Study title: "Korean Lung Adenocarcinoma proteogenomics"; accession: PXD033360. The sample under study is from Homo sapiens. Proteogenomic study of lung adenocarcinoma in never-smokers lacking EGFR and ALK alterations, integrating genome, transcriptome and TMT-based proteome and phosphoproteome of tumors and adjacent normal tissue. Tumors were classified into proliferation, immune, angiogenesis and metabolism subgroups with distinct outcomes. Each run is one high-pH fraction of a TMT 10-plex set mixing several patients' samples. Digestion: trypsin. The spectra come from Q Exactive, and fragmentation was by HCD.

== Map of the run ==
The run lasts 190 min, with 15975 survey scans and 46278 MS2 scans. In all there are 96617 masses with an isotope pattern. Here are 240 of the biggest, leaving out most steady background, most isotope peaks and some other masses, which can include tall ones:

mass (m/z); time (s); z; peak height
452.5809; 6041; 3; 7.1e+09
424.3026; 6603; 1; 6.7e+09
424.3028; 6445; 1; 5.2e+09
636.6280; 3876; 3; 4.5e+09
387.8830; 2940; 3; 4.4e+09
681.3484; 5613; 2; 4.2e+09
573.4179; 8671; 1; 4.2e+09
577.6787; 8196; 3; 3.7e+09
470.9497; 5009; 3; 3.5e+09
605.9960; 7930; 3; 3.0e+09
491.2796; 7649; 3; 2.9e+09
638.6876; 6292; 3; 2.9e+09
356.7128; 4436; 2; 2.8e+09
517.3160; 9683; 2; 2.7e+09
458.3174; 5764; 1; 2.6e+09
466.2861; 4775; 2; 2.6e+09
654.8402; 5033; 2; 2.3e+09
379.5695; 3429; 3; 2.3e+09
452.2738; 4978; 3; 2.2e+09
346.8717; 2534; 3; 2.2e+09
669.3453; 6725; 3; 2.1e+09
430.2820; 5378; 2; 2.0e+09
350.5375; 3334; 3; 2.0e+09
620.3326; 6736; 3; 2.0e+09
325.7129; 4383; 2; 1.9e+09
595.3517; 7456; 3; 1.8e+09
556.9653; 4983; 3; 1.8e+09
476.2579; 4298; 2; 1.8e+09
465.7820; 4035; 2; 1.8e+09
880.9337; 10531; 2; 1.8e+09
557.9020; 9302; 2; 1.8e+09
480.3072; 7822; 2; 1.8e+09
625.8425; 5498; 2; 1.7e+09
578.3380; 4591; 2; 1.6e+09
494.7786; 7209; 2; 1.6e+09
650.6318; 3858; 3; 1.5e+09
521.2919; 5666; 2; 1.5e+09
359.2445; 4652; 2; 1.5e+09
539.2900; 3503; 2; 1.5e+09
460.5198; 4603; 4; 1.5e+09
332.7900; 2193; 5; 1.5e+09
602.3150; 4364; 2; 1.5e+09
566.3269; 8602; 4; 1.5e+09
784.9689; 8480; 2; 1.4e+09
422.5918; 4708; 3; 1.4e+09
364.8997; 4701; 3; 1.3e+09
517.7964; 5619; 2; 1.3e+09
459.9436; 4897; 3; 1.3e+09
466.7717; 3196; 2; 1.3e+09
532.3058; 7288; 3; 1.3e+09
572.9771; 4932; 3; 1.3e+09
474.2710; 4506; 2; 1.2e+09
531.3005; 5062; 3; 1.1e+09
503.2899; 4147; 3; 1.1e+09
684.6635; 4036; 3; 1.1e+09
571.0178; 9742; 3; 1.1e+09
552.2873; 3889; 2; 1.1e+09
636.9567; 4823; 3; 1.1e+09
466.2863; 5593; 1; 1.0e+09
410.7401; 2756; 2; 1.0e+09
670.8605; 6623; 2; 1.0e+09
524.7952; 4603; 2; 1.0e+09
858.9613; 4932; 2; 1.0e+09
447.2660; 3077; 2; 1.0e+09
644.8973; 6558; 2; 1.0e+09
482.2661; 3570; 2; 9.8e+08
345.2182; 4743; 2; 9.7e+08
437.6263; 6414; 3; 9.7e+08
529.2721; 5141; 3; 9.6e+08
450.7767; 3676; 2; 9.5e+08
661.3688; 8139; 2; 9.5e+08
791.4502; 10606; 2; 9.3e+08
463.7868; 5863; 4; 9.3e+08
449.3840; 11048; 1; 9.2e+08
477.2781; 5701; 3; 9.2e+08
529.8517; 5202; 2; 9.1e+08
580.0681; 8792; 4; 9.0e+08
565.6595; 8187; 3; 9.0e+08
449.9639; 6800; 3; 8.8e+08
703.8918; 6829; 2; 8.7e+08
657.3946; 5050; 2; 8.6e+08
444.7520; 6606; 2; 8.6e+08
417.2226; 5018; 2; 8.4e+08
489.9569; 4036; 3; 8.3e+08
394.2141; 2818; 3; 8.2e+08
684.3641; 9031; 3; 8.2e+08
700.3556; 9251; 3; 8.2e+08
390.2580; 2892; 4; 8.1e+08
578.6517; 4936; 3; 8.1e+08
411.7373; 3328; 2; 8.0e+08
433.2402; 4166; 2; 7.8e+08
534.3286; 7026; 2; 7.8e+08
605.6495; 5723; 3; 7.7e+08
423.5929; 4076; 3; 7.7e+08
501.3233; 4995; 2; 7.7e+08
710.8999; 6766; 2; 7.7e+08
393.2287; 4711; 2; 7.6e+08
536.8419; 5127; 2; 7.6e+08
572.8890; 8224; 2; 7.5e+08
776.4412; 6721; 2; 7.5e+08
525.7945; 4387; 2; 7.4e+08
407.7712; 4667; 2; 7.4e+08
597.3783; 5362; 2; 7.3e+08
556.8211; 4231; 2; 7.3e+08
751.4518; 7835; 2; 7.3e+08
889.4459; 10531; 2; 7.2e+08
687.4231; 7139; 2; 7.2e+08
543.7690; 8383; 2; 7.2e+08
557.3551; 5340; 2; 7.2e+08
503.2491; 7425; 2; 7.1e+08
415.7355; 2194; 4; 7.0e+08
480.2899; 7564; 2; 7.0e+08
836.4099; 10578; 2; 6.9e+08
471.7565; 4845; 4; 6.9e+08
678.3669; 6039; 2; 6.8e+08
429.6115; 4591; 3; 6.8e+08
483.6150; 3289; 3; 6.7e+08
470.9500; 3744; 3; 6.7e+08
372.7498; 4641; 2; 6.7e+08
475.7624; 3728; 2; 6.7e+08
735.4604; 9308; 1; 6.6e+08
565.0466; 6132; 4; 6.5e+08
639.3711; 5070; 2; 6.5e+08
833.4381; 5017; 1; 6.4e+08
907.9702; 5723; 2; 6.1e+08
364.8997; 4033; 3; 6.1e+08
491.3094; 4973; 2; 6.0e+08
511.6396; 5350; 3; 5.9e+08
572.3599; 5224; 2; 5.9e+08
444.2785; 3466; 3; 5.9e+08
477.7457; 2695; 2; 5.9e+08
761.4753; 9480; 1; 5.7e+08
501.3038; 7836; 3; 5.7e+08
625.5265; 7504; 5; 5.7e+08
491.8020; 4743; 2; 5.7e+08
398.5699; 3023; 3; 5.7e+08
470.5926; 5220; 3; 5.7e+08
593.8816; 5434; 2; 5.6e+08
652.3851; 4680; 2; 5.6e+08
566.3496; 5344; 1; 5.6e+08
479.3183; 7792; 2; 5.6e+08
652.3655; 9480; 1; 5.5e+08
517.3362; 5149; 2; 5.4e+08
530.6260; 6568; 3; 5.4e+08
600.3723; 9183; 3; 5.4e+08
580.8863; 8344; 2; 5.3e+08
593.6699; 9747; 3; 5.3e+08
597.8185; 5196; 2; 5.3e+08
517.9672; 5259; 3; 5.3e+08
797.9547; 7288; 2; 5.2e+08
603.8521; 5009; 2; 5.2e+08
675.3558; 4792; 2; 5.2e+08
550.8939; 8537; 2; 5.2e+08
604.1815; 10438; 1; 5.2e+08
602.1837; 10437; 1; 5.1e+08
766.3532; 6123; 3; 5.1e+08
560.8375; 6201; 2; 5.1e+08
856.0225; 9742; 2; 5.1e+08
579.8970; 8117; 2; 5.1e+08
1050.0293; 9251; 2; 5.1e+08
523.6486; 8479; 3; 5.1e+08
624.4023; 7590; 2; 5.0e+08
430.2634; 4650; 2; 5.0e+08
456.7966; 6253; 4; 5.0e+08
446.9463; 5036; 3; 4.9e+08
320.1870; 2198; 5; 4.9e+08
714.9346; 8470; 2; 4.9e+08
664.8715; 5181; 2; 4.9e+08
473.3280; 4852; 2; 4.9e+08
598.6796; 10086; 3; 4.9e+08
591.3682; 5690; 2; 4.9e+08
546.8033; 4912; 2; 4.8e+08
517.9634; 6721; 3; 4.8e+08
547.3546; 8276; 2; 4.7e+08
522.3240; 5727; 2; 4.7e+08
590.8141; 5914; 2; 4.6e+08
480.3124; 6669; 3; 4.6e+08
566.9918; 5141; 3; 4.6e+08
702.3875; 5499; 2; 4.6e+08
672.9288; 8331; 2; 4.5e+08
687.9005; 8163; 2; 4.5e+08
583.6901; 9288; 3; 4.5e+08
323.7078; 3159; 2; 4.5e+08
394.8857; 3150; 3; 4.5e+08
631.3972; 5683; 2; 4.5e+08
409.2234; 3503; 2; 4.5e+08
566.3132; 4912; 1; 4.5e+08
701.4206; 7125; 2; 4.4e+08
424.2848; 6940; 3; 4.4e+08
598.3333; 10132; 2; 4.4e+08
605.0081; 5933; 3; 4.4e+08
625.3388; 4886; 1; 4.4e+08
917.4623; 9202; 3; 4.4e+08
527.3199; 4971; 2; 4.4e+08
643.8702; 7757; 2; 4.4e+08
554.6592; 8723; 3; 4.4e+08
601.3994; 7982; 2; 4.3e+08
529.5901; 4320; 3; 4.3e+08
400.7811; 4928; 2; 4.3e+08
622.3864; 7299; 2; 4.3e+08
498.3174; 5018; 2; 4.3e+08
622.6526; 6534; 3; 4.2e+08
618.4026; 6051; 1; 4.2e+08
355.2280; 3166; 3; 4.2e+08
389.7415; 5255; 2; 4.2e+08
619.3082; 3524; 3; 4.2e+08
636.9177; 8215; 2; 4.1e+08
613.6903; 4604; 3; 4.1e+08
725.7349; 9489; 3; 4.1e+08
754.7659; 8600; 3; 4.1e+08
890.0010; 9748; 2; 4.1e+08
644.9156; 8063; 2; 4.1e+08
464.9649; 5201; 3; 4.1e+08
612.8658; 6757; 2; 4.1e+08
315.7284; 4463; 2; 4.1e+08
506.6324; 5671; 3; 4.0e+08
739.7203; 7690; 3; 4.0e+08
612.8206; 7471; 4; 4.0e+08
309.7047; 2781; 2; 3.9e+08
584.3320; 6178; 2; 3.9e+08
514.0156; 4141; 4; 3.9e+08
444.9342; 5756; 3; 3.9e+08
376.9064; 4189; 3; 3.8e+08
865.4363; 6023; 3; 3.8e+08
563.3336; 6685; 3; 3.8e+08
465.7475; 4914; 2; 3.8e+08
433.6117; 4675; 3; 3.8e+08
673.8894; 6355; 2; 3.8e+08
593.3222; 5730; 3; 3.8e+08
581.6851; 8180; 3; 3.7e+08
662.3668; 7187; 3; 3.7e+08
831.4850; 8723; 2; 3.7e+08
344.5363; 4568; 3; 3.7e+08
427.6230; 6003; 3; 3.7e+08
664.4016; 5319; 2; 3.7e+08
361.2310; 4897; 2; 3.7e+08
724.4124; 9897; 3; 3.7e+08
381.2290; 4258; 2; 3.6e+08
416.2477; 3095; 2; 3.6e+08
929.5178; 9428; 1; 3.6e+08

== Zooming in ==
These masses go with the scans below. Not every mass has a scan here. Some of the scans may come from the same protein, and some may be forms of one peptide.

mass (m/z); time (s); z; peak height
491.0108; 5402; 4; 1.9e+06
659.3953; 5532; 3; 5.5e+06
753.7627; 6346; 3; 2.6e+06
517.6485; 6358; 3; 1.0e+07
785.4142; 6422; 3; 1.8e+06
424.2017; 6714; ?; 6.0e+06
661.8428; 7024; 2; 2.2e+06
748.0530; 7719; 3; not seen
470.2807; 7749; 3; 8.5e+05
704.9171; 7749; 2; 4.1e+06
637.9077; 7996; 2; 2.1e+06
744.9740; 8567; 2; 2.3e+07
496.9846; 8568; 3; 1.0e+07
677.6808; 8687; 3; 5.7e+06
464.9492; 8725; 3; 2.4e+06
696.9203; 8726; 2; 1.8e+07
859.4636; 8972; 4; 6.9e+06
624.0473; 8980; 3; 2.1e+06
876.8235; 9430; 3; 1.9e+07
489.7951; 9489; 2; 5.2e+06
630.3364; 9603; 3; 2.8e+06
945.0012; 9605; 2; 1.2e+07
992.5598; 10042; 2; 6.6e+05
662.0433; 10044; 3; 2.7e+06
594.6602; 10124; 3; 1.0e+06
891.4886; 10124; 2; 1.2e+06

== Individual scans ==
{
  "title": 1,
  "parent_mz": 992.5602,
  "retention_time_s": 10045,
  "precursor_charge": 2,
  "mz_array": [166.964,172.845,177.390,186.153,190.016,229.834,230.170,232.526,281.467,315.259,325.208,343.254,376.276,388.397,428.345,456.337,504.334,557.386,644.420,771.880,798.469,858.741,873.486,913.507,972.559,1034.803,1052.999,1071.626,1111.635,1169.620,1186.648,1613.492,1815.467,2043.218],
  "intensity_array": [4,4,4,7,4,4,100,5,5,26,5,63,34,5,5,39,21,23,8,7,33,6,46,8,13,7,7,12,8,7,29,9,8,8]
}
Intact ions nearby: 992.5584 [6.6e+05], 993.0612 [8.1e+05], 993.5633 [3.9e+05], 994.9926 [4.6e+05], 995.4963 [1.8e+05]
Identified fragments:
mz,ion
376.276,y1
504.334,y2
798.469,y4
913.507,y5
1111.635,y7
343.254,b1
456.337,b2
557.386,b3
644.420,b4
873.486,b6
972.559,b7
1071.626,b8
1186.648,b9
1169.620,b9-NH3
315.259,a1
428.345,a2
230.170,tag ion
Best match: [+229.1629]-LLTSNDVVDFFQK[+229.1629] (near certain)
Protein: Kynurenine 3-monooxygenase (KMO, O15229)

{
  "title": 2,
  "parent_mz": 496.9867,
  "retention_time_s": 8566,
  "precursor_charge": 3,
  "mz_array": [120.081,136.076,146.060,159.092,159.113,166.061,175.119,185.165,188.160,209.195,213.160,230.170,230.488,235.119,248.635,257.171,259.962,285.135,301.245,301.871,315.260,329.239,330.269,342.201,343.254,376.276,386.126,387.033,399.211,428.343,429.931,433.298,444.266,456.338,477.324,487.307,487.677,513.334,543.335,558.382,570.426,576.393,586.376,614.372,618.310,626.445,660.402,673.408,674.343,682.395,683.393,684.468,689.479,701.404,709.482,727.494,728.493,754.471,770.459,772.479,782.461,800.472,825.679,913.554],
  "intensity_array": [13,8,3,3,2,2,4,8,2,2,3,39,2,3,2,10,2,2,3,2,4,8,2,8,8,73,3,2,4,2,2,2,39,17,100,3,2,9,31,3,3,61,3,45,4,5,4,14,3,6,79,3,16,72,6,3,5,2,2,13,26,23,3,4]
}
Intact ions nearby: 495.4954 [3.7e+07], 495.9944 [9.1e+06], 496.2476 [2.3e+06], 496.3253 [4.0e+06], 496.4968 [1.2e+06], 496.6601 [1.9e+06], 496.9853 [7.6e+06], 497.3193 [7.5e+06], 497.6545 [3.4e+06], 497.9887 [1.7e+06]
Identified fragments:
mz,ion
376.276,y1
477.324,y2
576.393,y3
689.479,y4
329.239,b1
444.266,b2
543.335,b3
614.372,b4
701.404,b5
800.472,b6
913.554,b7
558.382,y3-H2O
683.393,b5-H2O
782.461,b6-H2O
301.245,a1
586.376,a4
673.408,a5
772.479,a6
185.165,int. VI-CO
213.160,int. VI
230.170,tag ion
Best match: [+229.1629]-VDVASVIVTK[+229.1629] (near certain)
Protein: Signal recognition particle subunit SRP54 (SRP54, P61011)

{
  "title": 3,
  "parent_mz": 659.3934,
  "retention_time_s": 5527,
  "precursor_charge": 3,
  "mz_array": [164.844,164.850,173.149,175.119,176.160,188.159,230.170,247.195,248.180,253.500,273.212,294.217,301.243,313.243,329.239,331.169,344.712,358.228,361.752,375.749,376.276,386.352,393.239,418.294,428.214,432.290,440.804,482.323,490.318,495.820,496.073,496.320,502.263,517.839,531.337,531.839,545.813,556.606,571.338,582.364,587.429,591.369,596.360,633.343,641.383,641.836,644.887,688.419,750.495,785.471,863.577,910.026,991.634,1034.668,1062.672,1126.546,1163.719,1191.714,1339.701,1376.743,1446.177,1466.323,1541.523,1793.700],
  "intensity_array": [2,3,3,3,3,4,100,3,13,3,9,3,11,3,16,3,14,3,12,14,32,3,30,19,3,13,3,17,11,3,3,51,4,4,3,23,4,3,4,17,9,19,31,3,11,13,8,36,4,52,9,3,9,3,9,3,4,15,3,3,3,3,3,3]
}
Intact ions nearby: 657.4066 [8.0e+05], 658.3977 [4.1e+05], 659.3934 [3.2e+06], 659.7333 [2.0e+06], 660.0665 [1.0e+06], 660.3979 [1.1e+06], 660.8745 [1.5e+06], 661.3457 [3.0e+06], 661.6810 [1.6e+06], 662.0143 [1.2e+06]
Identified fragments:
mz,ion
376.276,y1
490.318,y2
591.369,y3
688.419,y4
344.712,y4^2
785.471,y5
393.239,y5^2
587.429,b1
294.217,b1^2
750.495,b2
375.749,b2^2
863.577,b3
432.290,b3^2
991.634,b4
496.320,b4^2
1062.672,b5
531.839,b5^2
1191.714,b6
596.360,b6^2
644.887,b7^2
1163.719,a6
230.170,tag ion
Best match: [+229.1629]-K[+229.1629]YIQAEPPTNK[+229.1629] (very likely)
Protein: SWI/SNF complex subunit SMARCC2 (SMARCC2, Q8TAQ2)

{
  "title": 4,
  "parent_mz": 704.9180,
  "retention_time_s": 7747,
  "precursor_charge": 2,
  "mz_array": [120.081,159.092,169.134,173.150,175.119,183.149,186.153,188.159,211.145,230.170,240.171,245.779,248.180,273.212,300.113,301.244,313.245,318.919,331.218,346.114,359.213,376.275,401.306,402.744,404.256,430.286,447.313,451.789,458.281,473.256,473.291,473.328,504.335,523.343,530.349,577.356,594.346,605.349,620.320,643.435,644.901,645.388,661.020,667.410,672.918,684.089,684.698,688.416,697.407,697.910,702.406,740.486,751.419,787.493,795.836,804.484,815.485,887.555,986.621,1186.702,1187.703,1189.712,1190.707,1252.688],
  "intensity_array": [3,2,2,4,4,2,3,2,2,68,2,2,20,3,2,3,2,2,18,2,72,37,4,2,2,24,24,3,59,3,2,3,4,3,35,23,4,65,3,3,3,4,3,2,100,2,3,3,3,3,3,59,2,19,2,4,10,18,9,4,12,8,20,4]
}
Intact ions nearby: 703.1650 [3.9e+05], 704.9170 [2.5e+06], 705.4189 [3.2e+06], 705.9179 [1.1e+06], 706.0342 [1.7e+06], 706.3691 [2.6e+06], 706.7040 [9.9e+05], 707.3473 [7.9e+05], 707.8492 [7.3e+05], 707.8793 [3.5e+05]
Identified fragments:
mz,ion
376.275,y1
447.313,y2
594.346,y3
804.484,y5
402.744,y5^2
359.213,b1
458.281,b2
605.349,b3
702.406,b4
815.485,b5
530.349,y3-CH4SO
643.435,y4-CH4SO
740.486,y5-CH4SO
887.555,y6-CH4SO
986.621,y7-CH4SO
331.218,a1
430.286,a2
577.356,a3
787.493,a5
672.918,precursor-CH4SO^2
183.149,int. PI-CO
211.145,int. PI
120.081,immonium F
230.170,tag ion
Best match: [+229.1629]-EVFPIM[+15.9949]AK[+229.1629] (near certain)
Protein: Mannose-1-phosphate guanylyltransferase catalytic subunit beta (GMPPB, Q9Y5P6)

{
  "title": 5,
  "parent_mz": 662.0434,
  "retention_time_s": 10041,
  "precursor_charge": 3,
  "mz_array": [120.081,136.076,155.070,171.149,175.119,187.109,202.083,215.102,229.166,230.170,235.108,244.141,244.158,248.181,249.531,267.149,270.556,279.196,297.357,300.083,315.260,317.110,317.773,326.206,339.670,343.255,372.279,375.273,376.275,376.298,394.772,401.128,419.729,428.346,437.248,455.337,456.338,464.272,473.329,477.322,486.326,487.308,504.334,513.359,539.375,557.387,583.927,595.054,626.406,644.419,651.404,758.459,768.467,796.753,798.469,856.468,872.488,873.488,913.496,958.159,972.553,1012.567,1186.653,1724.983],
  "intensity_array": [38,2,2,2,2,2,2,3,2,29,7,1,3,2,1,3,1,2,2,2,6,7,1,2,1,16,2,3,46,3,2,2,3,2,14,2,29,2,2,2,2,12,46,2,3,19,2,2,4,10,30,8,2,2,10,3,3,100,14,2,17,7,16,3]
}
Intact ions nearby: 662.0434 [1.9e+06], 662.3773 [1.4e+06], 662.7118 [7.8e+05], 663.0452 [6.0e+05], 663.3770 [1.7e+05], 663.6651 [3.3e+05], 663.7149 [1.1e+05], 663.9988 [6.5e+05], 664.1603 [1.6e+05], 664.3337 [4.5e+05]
The same neutral mass as scan 1, in a different charge state and at about the same time. Shared peaks include that scan's b4, b6, b7, b9, y1, y2, y4 and y5.
Identified fragments:
mz,ion
376.275,y1
504.334,y2
651.404,y3
326.206,y3^2
798.469,y4
913.496,y5
1012.567,y6
343.255,b1
456.338,b2
557.387,b3
644.419,b4
758.459,b5
873.488,b6
972.553,b7
1186.653,b9
486.326,y2-H2O
487.308,y2-NH3
244.158,y2-NH3^2
539.375,b3-H2O
626.406,b4-H2O
856.468,b6-NH3
315.260,a1
428.346,a2
187.109,int. DV-CO
202.083,int. SN
215.102,int. DV
317.110,int. SND
120.081,immonium F
230.170,tag ion
Best match: [+229.1629]-LLTSNDVVDFFQK[+229.1629] (near certain)
Protein: Kynurenine 3-monooxygenase (KMO, O15229)

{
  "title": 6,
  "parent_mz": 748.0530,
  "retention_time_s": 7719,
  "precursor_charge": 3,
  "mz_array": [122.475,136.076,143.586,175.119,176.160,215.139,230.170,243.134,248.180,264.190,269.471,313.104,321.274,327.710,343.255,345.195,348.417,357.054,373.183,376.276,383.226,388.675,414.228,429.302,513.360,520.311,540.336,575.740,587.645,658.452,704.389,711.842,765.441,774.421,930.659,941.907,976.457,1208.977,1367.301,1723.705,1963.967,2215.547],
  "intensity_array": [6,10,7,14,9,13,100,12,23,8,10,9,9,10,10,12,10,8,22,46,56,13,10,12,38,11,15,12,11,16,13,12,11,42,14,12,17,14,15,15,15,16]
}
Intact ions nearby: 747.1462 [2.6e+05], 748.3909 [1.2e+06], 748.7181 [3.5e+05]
Identified fragments: none made
Best match: unassigned

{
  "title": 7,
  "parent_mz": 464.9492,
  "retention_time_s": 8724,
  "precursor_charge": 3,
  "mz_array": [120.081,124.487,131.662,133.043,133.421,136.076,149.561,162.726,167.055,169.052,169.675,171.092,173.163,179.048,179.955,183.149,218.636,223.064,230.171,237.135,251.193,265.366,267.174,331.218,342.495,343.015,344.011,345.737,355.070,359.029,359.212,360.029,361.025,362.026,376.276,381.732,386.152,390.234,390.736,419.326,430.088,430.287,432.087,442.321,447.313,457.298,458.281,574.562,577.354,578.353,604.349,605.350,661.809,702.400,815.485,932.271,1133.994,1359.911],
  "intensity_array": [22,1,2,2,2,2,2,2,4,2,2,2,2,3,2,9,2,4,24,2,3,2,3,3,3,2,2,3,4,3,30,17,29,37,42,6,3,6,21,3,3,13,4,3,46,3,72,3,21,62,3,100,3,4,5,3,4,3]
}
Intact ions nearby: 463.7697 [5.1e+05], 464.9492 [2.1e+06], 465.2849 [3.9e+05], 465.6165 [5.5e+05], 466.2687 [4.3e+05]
Compared with scan 4, this peptide measures about 16.00 Da lighter. Shared peaks include scan 4's b1, b2, b3, b4, b5, y1 and y2. Moved by the same mass: scan 4's y3 to 578.353.
Identified fragments:
mz,ion
376.276,y1
447.313,y2
578.353,y3
359.212,b1
458.281,b2
605.350,b3
702.400,b4
815.485,b5
331.218,a1
430.287,a2
577.354,a3
120.081,immonium F
230.171,tag ion
Best match: [+229.1629]-EVFPIMAK[+229.1629] (near certain)
Protein: Mannose-1-phosphate guanylyltransferase catalytic subunit beta (GMPPB, Q9Y5P6)

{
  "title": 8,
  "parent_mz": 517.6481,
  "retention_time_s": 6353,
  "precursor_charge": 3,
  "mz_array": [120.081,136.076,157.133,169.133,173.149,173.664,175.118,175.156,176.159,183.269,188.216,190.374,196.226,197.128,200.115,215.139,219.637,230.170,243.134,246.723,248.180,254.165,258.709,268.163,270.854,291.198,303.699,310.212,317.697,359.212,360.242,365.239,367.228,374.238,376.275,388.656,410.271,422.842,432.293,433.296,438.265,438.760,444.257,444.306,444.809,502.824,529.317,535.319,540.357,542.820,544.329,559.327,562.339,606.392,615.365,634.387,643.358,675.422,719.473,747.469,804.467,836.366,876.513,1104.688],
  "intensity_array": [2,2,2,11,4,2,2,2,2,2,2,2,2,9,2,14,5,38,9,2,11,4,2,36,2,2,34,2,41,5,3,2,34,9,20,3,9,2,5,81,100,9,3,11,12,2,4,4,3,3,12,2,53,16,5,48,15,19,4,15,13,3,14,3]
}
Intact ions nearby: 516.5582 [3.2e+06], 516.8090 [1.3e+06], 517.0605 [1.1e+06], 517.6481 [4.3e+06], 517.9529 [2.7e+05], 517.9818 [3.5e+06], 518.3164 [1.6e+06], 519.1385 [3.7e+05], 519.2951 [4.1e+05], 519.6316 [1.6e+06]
Identified fragments:
mz,ion
376.275,y1
433.296,y2
562.339,y3
675.422,y4
804.467,y5
367.228,b1
438.265,b2
219.637,b2^2
535.319,b3
268.163,b3^2
634.387,b4
317.697,b4^2
747.469,b5
374.238,b5^2
876.513,b6
438.760,b6^2
544.329,y3-H2O
410.271,a2
606.392,a4
719.473,a5
169.133,int. PV-CO
197.128,int. PV
215.139,int. LE-CO
243.134,int. LE
310.212,int. PVL
230.170,tag ion
Best match: [+229.1629]-HAPVLELEGK[+229.1629] (near certain)
Protein: Adenylyl cyclase-associated protein 2 (CAP2, P40123)

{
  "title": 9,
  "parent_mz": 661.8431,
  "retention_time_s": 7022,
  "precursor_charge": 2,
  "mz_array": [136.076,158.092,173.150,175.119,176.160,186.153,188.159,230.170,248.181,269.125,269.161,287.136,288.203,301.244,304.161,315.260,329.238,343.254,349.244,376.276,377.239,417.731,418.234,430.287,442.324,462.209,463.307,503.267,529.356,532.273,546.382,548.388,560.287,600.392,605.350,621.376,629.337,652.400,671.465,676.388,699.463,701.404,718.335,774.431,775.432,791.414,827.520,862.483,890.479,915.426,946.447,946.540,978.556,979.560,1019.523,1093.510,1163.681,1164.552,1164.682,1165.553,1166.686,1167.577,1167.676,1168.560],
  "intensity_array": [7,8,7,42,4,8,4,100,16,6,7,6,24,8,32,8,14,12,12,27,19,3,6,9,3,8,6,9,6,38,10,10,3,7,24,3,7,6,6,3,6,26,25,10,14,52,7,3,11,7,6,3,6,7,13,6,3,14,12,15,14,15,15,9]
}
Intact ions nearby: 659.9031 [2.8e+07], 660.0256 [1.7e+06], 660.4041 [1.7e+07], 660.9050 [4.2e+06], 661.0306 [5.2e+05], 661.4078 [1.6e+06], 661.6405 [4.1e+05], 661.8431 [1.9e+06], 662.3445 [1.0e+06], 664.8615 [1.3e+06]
Identified fragments:
mz,ion
175.119,y1
304.161,y2
532.273,y4
718.335,y6
946.447,y8
377.239,b1
605.350,b3
676.388,b4
791.414,b5
890.479,b6
1019.523,b7
158.092,y1-NH3
287.136,y2-NH3
349.244,a1
862.483,a6
230.170,tag ion
Best match: [+229.1629]-FIDADVEER (near certain)
Protein: Protein DOP1B (DOP1B, Q9Y3R5)

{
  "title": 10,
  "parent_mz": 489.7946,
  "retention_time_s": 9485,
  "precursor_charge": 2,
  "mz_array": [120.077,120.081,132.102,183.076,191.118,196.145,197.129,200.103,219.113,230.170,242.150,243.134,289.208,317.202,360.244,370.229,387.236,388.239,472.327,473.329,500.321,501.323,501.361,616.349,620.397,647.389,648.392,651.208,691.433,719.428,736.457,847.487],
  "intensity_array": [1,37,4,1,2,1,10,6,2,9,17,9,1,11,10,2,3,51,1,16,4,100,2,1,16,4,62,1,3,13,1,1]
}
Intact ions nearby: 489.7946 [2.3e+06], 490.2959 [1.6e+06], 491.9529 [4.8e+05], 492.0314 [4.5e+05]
Identified fragments:
mz,ion
132.102,y1
317.202,b1
388.239,b2
501.323,b3
648.392,b4
719.428,b5
847.487,b6
242.150,y2-H2O
243.134,y2-NH3
370.229,b2-H2O
289.208,a1
360.244,a2
473.329,a3
620.397,a4
691.433,a5
191.118,int. FA-CO
200.103,int. AQ
219.113,int. FA
120.081,immonium F
230.170,tag ion
Best match: [+229.1629]-SALFAQL (near certain)
Protein: Adenylyl cyclase-associated protein 2 (CAP2, P40123)

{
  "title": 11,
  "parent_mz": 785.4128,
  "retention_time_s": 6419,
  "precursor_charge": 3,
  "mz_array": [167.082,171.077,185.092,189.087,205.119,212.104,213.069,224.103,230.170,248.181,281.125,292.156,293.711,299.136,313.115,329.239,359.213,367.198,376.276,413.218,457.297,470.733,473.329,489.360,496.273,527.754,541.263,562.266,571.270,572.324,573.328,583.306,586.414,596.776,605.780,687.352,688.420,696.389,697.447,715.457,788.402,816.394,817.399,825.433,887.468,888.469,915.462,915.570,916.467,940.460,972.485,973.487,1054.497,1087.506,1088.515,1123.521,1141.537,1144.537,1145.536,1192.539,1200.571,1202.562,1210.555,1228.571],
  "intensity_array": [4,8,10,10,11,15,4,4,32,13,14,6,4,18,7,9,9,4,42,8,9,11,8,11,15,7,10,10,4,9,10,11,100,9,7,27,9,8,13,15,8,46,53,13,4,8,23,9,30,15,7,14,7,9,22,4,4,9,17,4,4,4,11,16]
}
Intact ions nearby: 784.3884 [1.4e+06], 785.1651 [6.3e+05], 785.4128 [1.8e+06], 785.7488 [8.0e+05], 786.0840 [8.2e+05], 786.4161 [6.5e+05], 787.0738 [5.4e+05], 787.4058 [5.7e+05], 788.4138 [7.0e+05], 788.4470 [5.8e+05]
Identified fragments:
mz,ion
376.276,y1
489.360,y2
586.414,y3
293.711,y3^2
715.457,y4
915.570,y6
359.213,b1
496.273,b2
583.306,b3
292.156,b3^2
696.389,b4
825.433,b5
413.218,b5^2
940.460,b6
470.733,b6^2
1054.497,b7
527.754,b7^2
1141.537,b8
571.270,b8^2
1228.571,b9
697.447,y4-H2O
1123.521,b8-H2O
562.266,b8-H2O^2
1210.555,b9-H2O
605.780,b9-H2O^2
1200.571,a9
167.082,int. SP-H2O
185.092,int. SP
212.104,int. PN
281.125,int. SPN-H2O
299.136,int. SPN
541.263,int. PNSLE
230.170,tag ion
Best match: [+229.1629]-EHSLEDNSSPNSLEPLK[+229.1629] (near certain)
Protein: Synaptotagmin-like protein 2 (SYTL2, Q9HCH5)

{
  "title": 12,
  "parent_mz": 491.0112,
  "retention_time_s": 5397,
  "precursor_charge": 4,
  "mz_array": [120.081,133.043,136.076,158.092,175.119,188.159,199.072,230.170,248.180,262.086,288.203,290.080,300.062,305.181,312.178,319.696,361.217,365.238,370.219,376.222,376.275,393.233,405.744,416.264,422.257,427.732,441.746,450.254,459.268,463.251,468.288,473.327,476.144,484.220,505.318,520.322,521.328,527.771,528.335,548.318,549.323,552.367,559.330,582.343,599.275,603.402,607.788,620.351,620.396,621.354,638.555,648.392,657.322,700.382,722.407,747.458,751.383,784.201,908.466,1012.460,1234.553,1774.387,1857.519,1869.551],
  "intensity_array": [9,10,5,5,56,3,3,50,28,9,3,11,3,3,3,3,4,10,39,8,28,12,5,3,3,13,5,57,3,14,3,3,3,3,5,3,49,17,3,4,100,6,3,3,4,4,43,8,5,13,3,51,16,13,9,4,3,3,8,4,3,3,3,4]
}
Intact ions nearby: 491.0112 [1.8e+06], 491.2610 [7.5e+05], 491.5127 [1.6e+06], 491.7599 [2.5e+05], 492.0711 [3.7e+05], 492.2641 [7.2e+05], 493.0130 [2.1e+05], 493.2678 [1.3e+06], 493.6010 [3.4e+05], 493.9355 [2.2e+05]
Identified fragments:
mz,ion
175.119,y1
312.178,y2
319.696,y5^2
370.219,y6^2
427.732,y7^2
463.251,y8^2
527.771,y9^2
607.788,y10^2
657.322,y11^2
393.233,b1
450.254,b2
549.323,b3
648.392,b4
747.458,b5
158.092,y1-NH3
621.354,y5-NH3
722.407,y6-NH3
361.217,y6-H2O^2
908.466,y8-NH3
599.275,y10-NH3^2
365.238,a1
422.257,a2
521.328,a3
620.396,a4
262.086,int. C[+57.0215]E-CO
290.080,int. C[+57.0215]E
476.144,int. C[+57.0215]EAD
133.043,immonium C(cam)
136.076,immonium Y
230.170,tag ion
Best match: [+229.1629]-YGVVVC[+57.0215]EADTGRIHR (near certain)
Protein: Mannose-1-phosphate guanylyltransferase catalytic subunit beta (GMPPB, Q9Y5P6)

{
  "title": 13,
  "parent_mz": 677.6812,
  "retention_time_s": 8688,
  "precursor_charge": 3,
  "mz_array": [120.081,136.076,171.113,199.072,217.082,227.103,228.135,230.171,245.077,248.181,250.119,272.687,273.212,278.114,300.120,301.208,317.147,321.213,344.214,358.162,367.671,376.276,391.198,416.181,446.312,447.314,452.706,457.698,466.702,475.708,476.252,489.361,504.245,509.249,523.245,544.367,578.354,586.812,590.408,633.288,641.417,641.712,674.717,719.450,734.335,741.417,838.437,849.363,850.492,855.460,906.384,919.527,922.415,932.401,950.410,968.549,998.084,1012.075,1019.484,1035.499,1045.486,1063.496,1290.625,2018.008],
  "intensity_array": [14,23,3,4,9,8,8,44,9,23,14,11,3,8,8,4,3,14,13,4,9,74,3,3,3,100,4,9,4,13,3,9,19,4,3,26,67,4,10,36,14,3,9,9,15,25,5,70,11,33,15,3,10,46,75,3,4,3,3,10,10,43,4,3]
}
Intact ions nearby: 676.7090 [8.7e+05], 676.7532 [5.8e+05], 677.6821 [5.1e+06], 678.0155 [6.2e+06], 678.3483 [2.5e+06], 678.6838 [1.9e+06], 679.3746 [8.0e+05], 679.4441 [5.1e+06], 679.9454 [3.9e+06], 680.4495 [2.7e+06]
Identified fragments:
mz,ion
376.276,y1
447.314,y2
578.354,y3
741.417,y4
855.460,y5
968.549,y6
344.214,b1
504.245,b2
633.288,b3
734.335,b4
849.363,b5
950.410,b6
1063.496,b7
1290.625,b9
838.437,y5-NH3
932.401,b6-H2O
1045.486,b7-H2O
476.252,a2
922.415,a6
1035.499,a7
199.072,int. TD-H2O
217.082,int. TD
228.135,int. IN
250.119,int. NY-CO
278.114,int. NY
391.198,int. INY
136.076,immonium Y
230.171,tag ion
Best match: [+229.1629]-NC[+57.0215]ETDTLINYMAK[+229.1629] (near certain)
Protein: Protein transport protein Sec24C (SEC24C, P53992)

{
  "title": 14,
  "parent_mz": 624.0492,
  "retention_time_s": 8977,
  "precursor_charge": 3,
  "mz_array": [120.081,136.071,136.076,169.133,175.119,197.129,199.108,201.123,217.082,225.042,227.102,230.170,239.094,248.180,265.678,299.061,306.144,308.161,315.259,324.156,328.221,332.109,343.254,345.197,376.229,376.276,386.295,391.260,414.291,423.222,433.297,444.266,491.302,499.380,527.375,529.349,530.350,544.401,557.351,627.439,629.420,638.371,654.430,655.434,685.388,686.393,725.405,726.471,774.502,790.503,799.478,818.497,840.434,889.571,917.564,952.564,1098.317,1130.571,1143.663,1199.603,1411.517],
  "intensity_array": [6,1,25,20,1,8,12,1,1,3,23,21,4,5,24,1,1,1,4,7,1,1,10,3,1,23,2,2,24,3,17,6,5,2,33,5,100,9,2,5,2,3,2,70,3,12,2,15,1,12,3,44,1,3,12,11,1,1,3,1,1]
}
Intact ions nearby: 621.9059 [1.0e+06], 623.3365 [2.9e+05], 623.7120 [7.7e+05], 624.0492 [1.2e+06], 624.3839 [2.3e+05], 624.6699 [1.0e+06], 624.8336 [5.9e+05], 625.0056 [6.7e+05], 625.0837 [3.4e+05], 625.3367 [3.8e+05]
Identified fragments:
mz,ion
376.276,y1
433.297,y2
530.350,y3
265.678,y3^2
629.420,y4
726.471,y5
952.564,y7
343.254,b1
414.291,b2
527.375,b3
655.434,b4
818.497,b5
917.564,b6
1143.663,b8
315.259,a1
386.295,a2
499.380,a3
627.439,a4
790.503,a5
889.571,a6
169.133,int. VP-CO
197.129,int. VP
199.108,int. PE-CO
227.102,int. PE
306.144,int. PEP-H2O
324.156,int. PEP
423.222,int. VPEP
136.076,immonium Y
230.170,tag ion
Best match: [+229.1629]-LALQYVPEPVPGK[+229.1629] at M+1 (near certain)
Protein: Synaptotagmin-like protein 2 (SYTL2, Q9HCH5)

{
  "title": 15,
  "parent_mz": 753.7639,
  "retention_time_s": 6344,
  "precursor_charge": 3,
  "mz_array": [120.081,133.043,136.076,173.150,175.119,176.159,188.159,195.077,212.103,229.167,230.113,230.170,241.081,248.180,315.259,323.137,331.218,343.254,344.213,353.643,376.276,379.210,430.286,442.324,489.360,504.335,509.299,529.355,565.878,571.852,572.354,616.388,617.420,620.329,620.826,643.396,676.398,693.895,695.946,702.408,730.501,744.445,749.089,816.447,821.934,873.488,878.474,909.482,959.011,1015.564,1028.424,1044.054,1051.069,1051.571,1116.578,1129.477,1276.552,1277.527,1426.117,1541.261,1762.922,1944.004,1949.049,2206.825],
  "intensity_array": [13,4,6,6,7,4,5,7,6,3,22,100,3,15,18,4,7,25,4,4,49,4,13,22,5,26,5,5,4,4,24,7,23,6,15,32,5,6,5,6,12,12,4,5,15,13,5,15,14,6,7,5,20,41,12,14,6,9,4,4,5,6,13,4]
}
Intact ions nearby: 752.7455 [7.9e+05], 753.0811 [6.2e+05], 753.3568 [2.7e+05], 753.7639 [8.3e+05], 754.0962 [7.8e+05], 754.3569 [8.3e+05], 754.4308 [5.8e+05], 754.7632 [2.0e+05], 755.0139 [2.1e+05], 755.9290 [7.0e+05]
Identified fragments:
mz,ion
376.276,y1
504.335,y2
617.420,y3
730.501,y4
572.354,y7^2
693.895,y9^2
909.482,y13^2
959.011,y14^2
343.254,b1
442.324,b2
529.355,b3
616.388,b4
744.445,b5
873.488,b6
1116.578,b8
821.934,b12^2
878.474,b13^2
315.259,a1
230.170,tag ion
Best match: [+229.1629]-LVSSQEQDREQLIQK[+229.1629] (near certain)
Protein: RB1-inducible coiled-coil protein 1 (RB1CC1, Q8TDY2)

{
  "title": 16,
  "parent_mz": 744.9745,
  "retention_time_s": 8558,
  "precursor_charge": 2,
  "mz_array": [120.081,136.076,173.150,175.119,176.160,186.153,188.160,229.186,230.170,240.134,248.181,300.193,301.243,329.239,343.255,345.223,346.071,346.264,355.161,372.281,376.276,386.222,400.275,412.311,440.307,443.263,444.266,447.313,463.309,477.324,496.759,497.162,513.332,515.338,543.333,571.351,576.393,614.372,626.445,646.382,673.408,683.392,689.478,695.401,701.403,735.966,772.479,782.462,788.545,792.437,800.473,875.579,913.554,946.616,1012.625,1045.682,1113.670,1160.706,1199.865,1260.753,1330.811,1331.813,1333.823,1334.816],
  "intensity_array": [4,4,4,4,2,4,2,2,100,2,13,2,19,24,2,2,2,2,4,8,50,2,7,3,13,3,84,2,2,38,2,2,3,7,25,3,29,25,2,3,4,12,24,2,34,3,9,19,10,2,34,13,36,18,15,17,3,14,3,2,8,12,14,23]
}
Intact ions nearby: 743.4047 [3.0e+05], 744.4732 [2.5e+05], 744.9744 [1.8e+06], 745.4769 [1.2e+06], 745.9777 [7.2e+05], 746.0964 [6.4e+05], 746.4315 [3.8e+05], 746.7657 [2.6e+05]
Same neutral mass as scan 2, at another charge and at about the same time. Recurring here: that scan's b4, b5, b6, b7, y1, y2, y3 and y4.
Identified fragments:
mz,ion
376.276,y1
477.324,y2
576.393,y3
689.478,y4
788.545,y5
875.579,y6
946.616,y7
1045.682,y8
1160.706,y9
329.239,b1
444.266,b2
543.333,b3
614.372,b4
701.403,b5
800.473,b6
913.554,b7
1012.625,b8
1113.670,b9
683.392,b5-H2O
782.462,b6-H2O
301.243,a1
515.338,a3
673.408,a5
772.479,a6
735.966,precursor-H2O^2
300.193,int. SVI
230.170,tag ion
Best match: [+229.1629]-VDVASVIVTK[+229.1629] (near certain)
Protein: Signal recognition particle subunit SRP54 (SRP54, P61011)

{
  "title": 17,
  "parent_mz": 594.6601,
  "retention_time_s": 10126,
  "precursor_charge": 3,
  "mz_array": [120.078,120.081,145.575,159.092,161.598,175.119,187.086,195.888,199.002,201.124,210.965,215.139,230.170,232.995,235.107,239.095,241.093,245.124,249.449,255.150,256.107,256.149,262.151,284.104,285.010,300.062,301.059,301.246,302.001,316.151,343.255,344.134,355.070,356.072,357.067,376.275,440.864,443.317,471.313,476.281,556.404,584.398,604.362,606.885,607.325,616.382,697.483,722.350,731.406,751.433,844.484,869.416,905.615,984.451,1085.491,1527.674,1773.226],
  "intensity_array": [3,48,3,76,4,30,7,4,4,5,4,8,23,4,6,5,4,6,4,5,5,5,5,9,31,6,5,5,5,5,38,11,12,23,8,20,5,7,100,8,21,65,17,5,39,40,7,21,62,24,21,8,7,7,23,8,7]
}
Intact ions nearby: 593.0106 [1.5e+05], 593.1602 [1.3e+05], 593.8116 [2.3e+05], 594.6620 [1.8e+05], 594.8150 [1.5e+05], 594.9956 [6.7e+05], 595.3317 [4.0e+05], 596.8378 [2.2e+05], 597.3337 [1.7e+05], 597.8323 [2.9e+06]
Identified fragments:
mz,ion
175.119,y1
262.151,y2
476.281,y4
607.325,y5
722.350,y6
869.416,y7
984.451,y8
1085.491,y9
343.255,b1
471.313,b2
584.398,b3
697.483,b4
245.124,y2-NH3
443.317,a2
556.404,a3
201.124,int. LS
215.139,int. IT
120.081,immonium F
230.170,tag ion
Best match: [+229.1629]-LQIITDFDMTLSR (near certain)
Protein: Cytosolic 5'-nucleotidase 3A (NT5C3A, Q9H0P0)

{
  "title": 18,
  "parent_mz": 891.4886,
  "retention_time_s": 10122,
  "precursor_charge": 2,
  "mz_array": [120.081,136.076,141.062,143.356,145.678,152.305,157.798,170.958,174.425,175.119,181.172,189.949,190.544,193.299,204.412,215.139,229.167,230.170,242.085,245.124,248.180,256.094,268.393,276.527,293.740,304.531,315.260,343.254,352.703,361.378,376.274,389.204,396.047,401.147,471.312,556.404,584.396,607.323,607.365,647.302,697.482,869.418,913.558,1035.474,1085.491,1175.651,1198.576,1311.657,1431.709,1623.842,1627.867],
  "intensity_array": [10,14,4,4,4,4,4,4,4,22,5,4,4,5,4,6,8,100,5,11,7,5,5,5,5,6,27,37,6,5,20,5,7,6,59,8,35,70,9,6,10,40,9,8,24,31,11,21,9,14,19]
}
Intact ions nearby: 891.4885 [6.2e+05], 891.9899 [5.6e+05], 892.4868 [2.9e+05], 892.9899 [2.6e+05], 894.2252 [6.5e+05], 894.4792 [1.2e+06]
Same neutral mass as scan 17, in a different charge state and at about the same time. Shared peaks include scan 17's b1, b2, b3, b4, y1, y5, y7 and y9.
Identified fragments:
mz,ion
175.119,y1
607.323,y5
869.418,y7
1085.491,y9
1198.576,y10
1311.657,y11
343.254,b1
471.312,b2
584.396,b3
697.482,b4
913.558,b6
1175.651,b8
245.124,y2-NH3
315.260,a1
556.404,a3
215.139,int. IT
120.081,immonium F
230.170,tag ion
Best match: [+229.1629]-LQIITDFDMTLSR (near certain)
Protein: Cytosolic 5'-nucleotidase 3A (NT5C3A, Q9H0P0)

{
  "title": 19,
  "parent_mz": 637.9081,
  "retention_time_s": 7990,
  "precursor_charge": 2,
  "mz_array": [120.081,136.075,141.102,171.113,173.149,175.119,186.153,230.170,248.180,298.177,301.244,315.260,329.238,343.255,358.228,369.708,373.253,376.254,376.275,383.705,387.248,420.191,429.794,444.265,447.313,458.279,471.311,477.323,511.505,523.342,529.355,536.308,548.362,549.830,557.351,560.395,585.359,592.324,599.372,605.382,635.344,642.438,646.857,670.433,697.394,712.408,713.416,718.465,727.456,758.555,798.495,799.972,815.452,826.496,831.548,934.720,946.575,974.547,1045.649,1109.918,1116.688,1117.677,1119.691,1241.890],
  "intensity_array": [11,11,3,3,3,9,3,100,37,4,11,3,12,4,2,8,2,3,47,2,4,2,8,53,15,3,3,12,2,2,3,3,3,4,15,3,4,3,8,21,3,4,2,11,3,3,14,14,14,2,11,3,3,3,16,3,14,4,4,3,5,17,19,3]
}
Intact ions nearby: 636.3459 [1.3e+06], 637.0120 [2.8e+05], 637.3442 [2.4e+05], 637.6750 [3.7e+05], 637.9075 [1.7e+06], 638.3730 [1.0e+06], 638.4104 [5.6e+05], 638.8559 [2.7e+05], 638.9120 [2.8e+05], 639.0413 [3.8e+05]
Identified fragments:
mz,ion
376.275,y1
477.323,y2
548.362,y3
605.382,y4
718.465,y5
831.548,y6
946.575,y7
329.238,b1
444.265,b2
557.351,b3
670.433,b4
727.456,b5
798.495,b6
301.244,a1
529.355,a3
642.438,a4
171.113,int. LG
230.170,tag ion
Best match: [+229.1629]-VDLLGATK[+229.1629] (near certain)
Protein: Protein DOP1B (DOP1B, Q9Y3R5)

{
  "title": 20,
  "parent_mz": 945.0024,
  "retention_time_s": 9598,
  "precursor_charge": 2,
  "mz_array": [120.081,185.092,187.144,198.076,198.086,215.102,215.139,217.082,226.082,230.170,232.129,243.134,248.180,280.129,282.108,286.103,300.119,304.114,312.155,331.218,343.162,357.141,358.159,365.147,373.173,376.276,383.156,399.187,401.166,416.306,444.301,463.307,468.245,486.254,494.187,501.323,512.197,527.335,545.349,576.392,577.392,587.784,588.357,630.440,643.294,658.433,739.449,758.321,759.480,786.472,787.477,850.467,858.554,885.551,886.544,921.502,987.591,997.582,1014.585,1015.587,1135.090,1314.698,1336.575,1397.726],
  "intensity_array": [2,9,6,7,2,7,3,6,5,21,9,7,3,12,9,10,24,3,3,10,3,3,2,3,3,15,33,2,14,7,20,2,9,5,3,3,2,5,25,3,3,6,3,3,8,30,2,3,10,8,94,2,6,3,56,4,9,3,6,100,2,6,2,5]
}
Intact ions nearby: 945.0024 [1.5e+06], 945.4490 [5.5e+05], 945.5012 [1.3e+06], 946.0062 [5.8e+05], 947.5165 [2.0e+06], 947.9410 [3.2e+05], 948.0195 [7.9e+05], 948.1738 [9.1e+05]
Identified fragments:
mz,ion
232.129,y2
331.218,b1
444.301,b2
545.349,b3
658.433,b4
787.477,b5
886.544,b6
1015.587,b7
1314.698,b10
215.102,y2-NH3
343.162,y3-H2O
527.335,b3-H2O
997.582,b7-H2O
1397.726,b11-H2O
416.306,a2
630.440,a4
759.480,a5
858.554,a6
987.591,a7
185.092,int. PS
187.144,int. IT-CO
215.139,int. IT
217.082,int. DT
243.134,int. LE
282.108,int. PSD-H2O
286.103,int. SDT-H2O
300.119,int. PSD
304.114,int. SDT
358.159,int. EVE
401.166,int. PSDT
643.294,int. PSDTIE
230.170,tag ion
Best match: [+229.1629]-TITLEVEPSDTIENV (near certain)
Protein: Ubiquitin-ribosomal protein eL40 fusion protein (UBA52, P62987) (or a close relative)

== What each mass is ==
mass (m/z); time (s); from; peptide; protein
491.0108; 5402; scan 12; [+229.1629]-YGVVVC[+57.0215]EADTGRIHR; GMPPB
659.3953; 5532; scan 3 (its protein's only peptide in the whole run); [+229.1629]-K[+229.1629]YIQAEPPTNK[+229.1629]; SMARCC2 (rests on one peptide)
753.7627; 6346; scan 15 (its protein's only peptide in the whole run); [+229.1629]-LVSSQEQDREQLIQK[+229.1629]; RB1CC1 (rests on one peptide)
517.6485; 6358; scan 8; [+229.1629]-HAPVLELEGK[+229.1629]; CAP2
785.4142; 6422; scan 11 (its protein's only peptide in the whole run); [+229.1629]-EHSLEDNSSPNSLEPLK[+229.1629]; SYTL2 (rests on one peptide)
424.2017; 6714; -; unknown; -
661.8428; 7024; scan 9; [+229.1629]-FIDADVEER; DOP1B
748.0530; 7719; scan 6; unknown; -
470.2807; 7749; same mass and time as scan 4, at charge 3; [+229.1629]-EVFPIM[+15.9949]AK[+229.1629]; GMPPB
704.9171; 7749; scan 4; [+229.1629]-EVFPIM[+15.9949]AK[+229.1629]; GMPPB
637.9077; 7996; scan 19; [+229.1629]-VDLLGATK[+229.1629]; DOP1B
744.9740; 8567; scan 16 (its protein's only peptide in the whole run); [+229.1629]-VDVASVIVTK[+229.1629]; SRP54 (rests on one peptide)
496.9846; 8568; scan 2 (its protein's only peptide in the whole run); [+229.1629]-VDVASVIVTK[+229.1629]; SRP54 (rests on one peptide)
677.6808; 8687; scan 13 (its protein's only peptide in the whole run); [+229.1629]-NC[+57.0215]ETDTLINYMAK[+229.1629]; SEC24C (rests on one peptide)
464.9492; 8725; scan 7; [+229.1629]-EVFPIMAK[+229.1629]; GMPPB
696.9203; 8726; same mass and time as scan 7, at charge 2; [+229.1629]-EVFPIMAK[+229.1629]; GMPPB
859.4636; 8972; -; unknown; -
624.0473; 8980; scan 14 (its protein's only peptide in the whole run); [+229.1629]-LALQYVPEPVPGK[+229.1629] at M+1; SYTL2 (rests on one peptide)
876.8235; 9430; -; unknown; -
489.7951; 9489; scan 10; [+229.1629]-SALFAQL; CAP2
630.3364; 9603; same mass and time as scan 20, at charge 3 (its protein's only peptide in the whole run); [+229.1629]-TITLEVEPSDTIENV; UBA52 (or a close relative) (rests on one peptide)
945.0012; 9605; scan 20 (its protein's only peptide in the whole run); [+229.1629]-TITLEVEPSDTIENV; UBA52 (or a close relative) (rests on one peptide)
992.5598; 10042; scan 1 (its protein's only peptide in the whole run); [+229.1629]-LLTSNDVVDFFQK[+229.1629]; KMO (rests on one peptide)
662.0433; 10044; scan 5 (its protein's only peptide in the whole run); [+229.1629]-LLTSNDVVDFFQK[+229.1629]; KMO (rests on one peptide)
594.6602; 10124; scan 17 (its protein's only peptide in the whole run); [+229.1629]-LQIITDFDMTLSR; NT5C3A (rests on one peptide)
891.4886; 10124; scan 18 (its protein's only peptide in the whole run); [+229.1629]-LQIITDFDMTLSR; NT5C3A (rests on one peptide)

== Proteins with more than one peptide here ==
- Scans 4, 7 and 12: 2 peptides of Mannose-1-phosphate guanylyltransferase catalytic subunit beta (GMPPB, Q9Y5P6). These scans cover residues 144-158 and 196-203 of its 360 residues.
- Scans 8 and 10: 2 peptides of Adenylyl cyclase-associated protein 2 (CAP2, P40123). These scans cover residues 261-267 and 321-330 of its 477 residues.
- Scans 9 and 19: 2 peptides of Protein DOP1B (DOP1B, Q9Y3R5). These scans cover residues 348-356 and 1648-1655 of its 2298 residues.
- Scans 11 and 14: 2 peptides of Synaptotagmin-like protein 2 (SYTL2, Q9HCH5). These scans cover residues 314-330 and 774-786 of its 934 residues.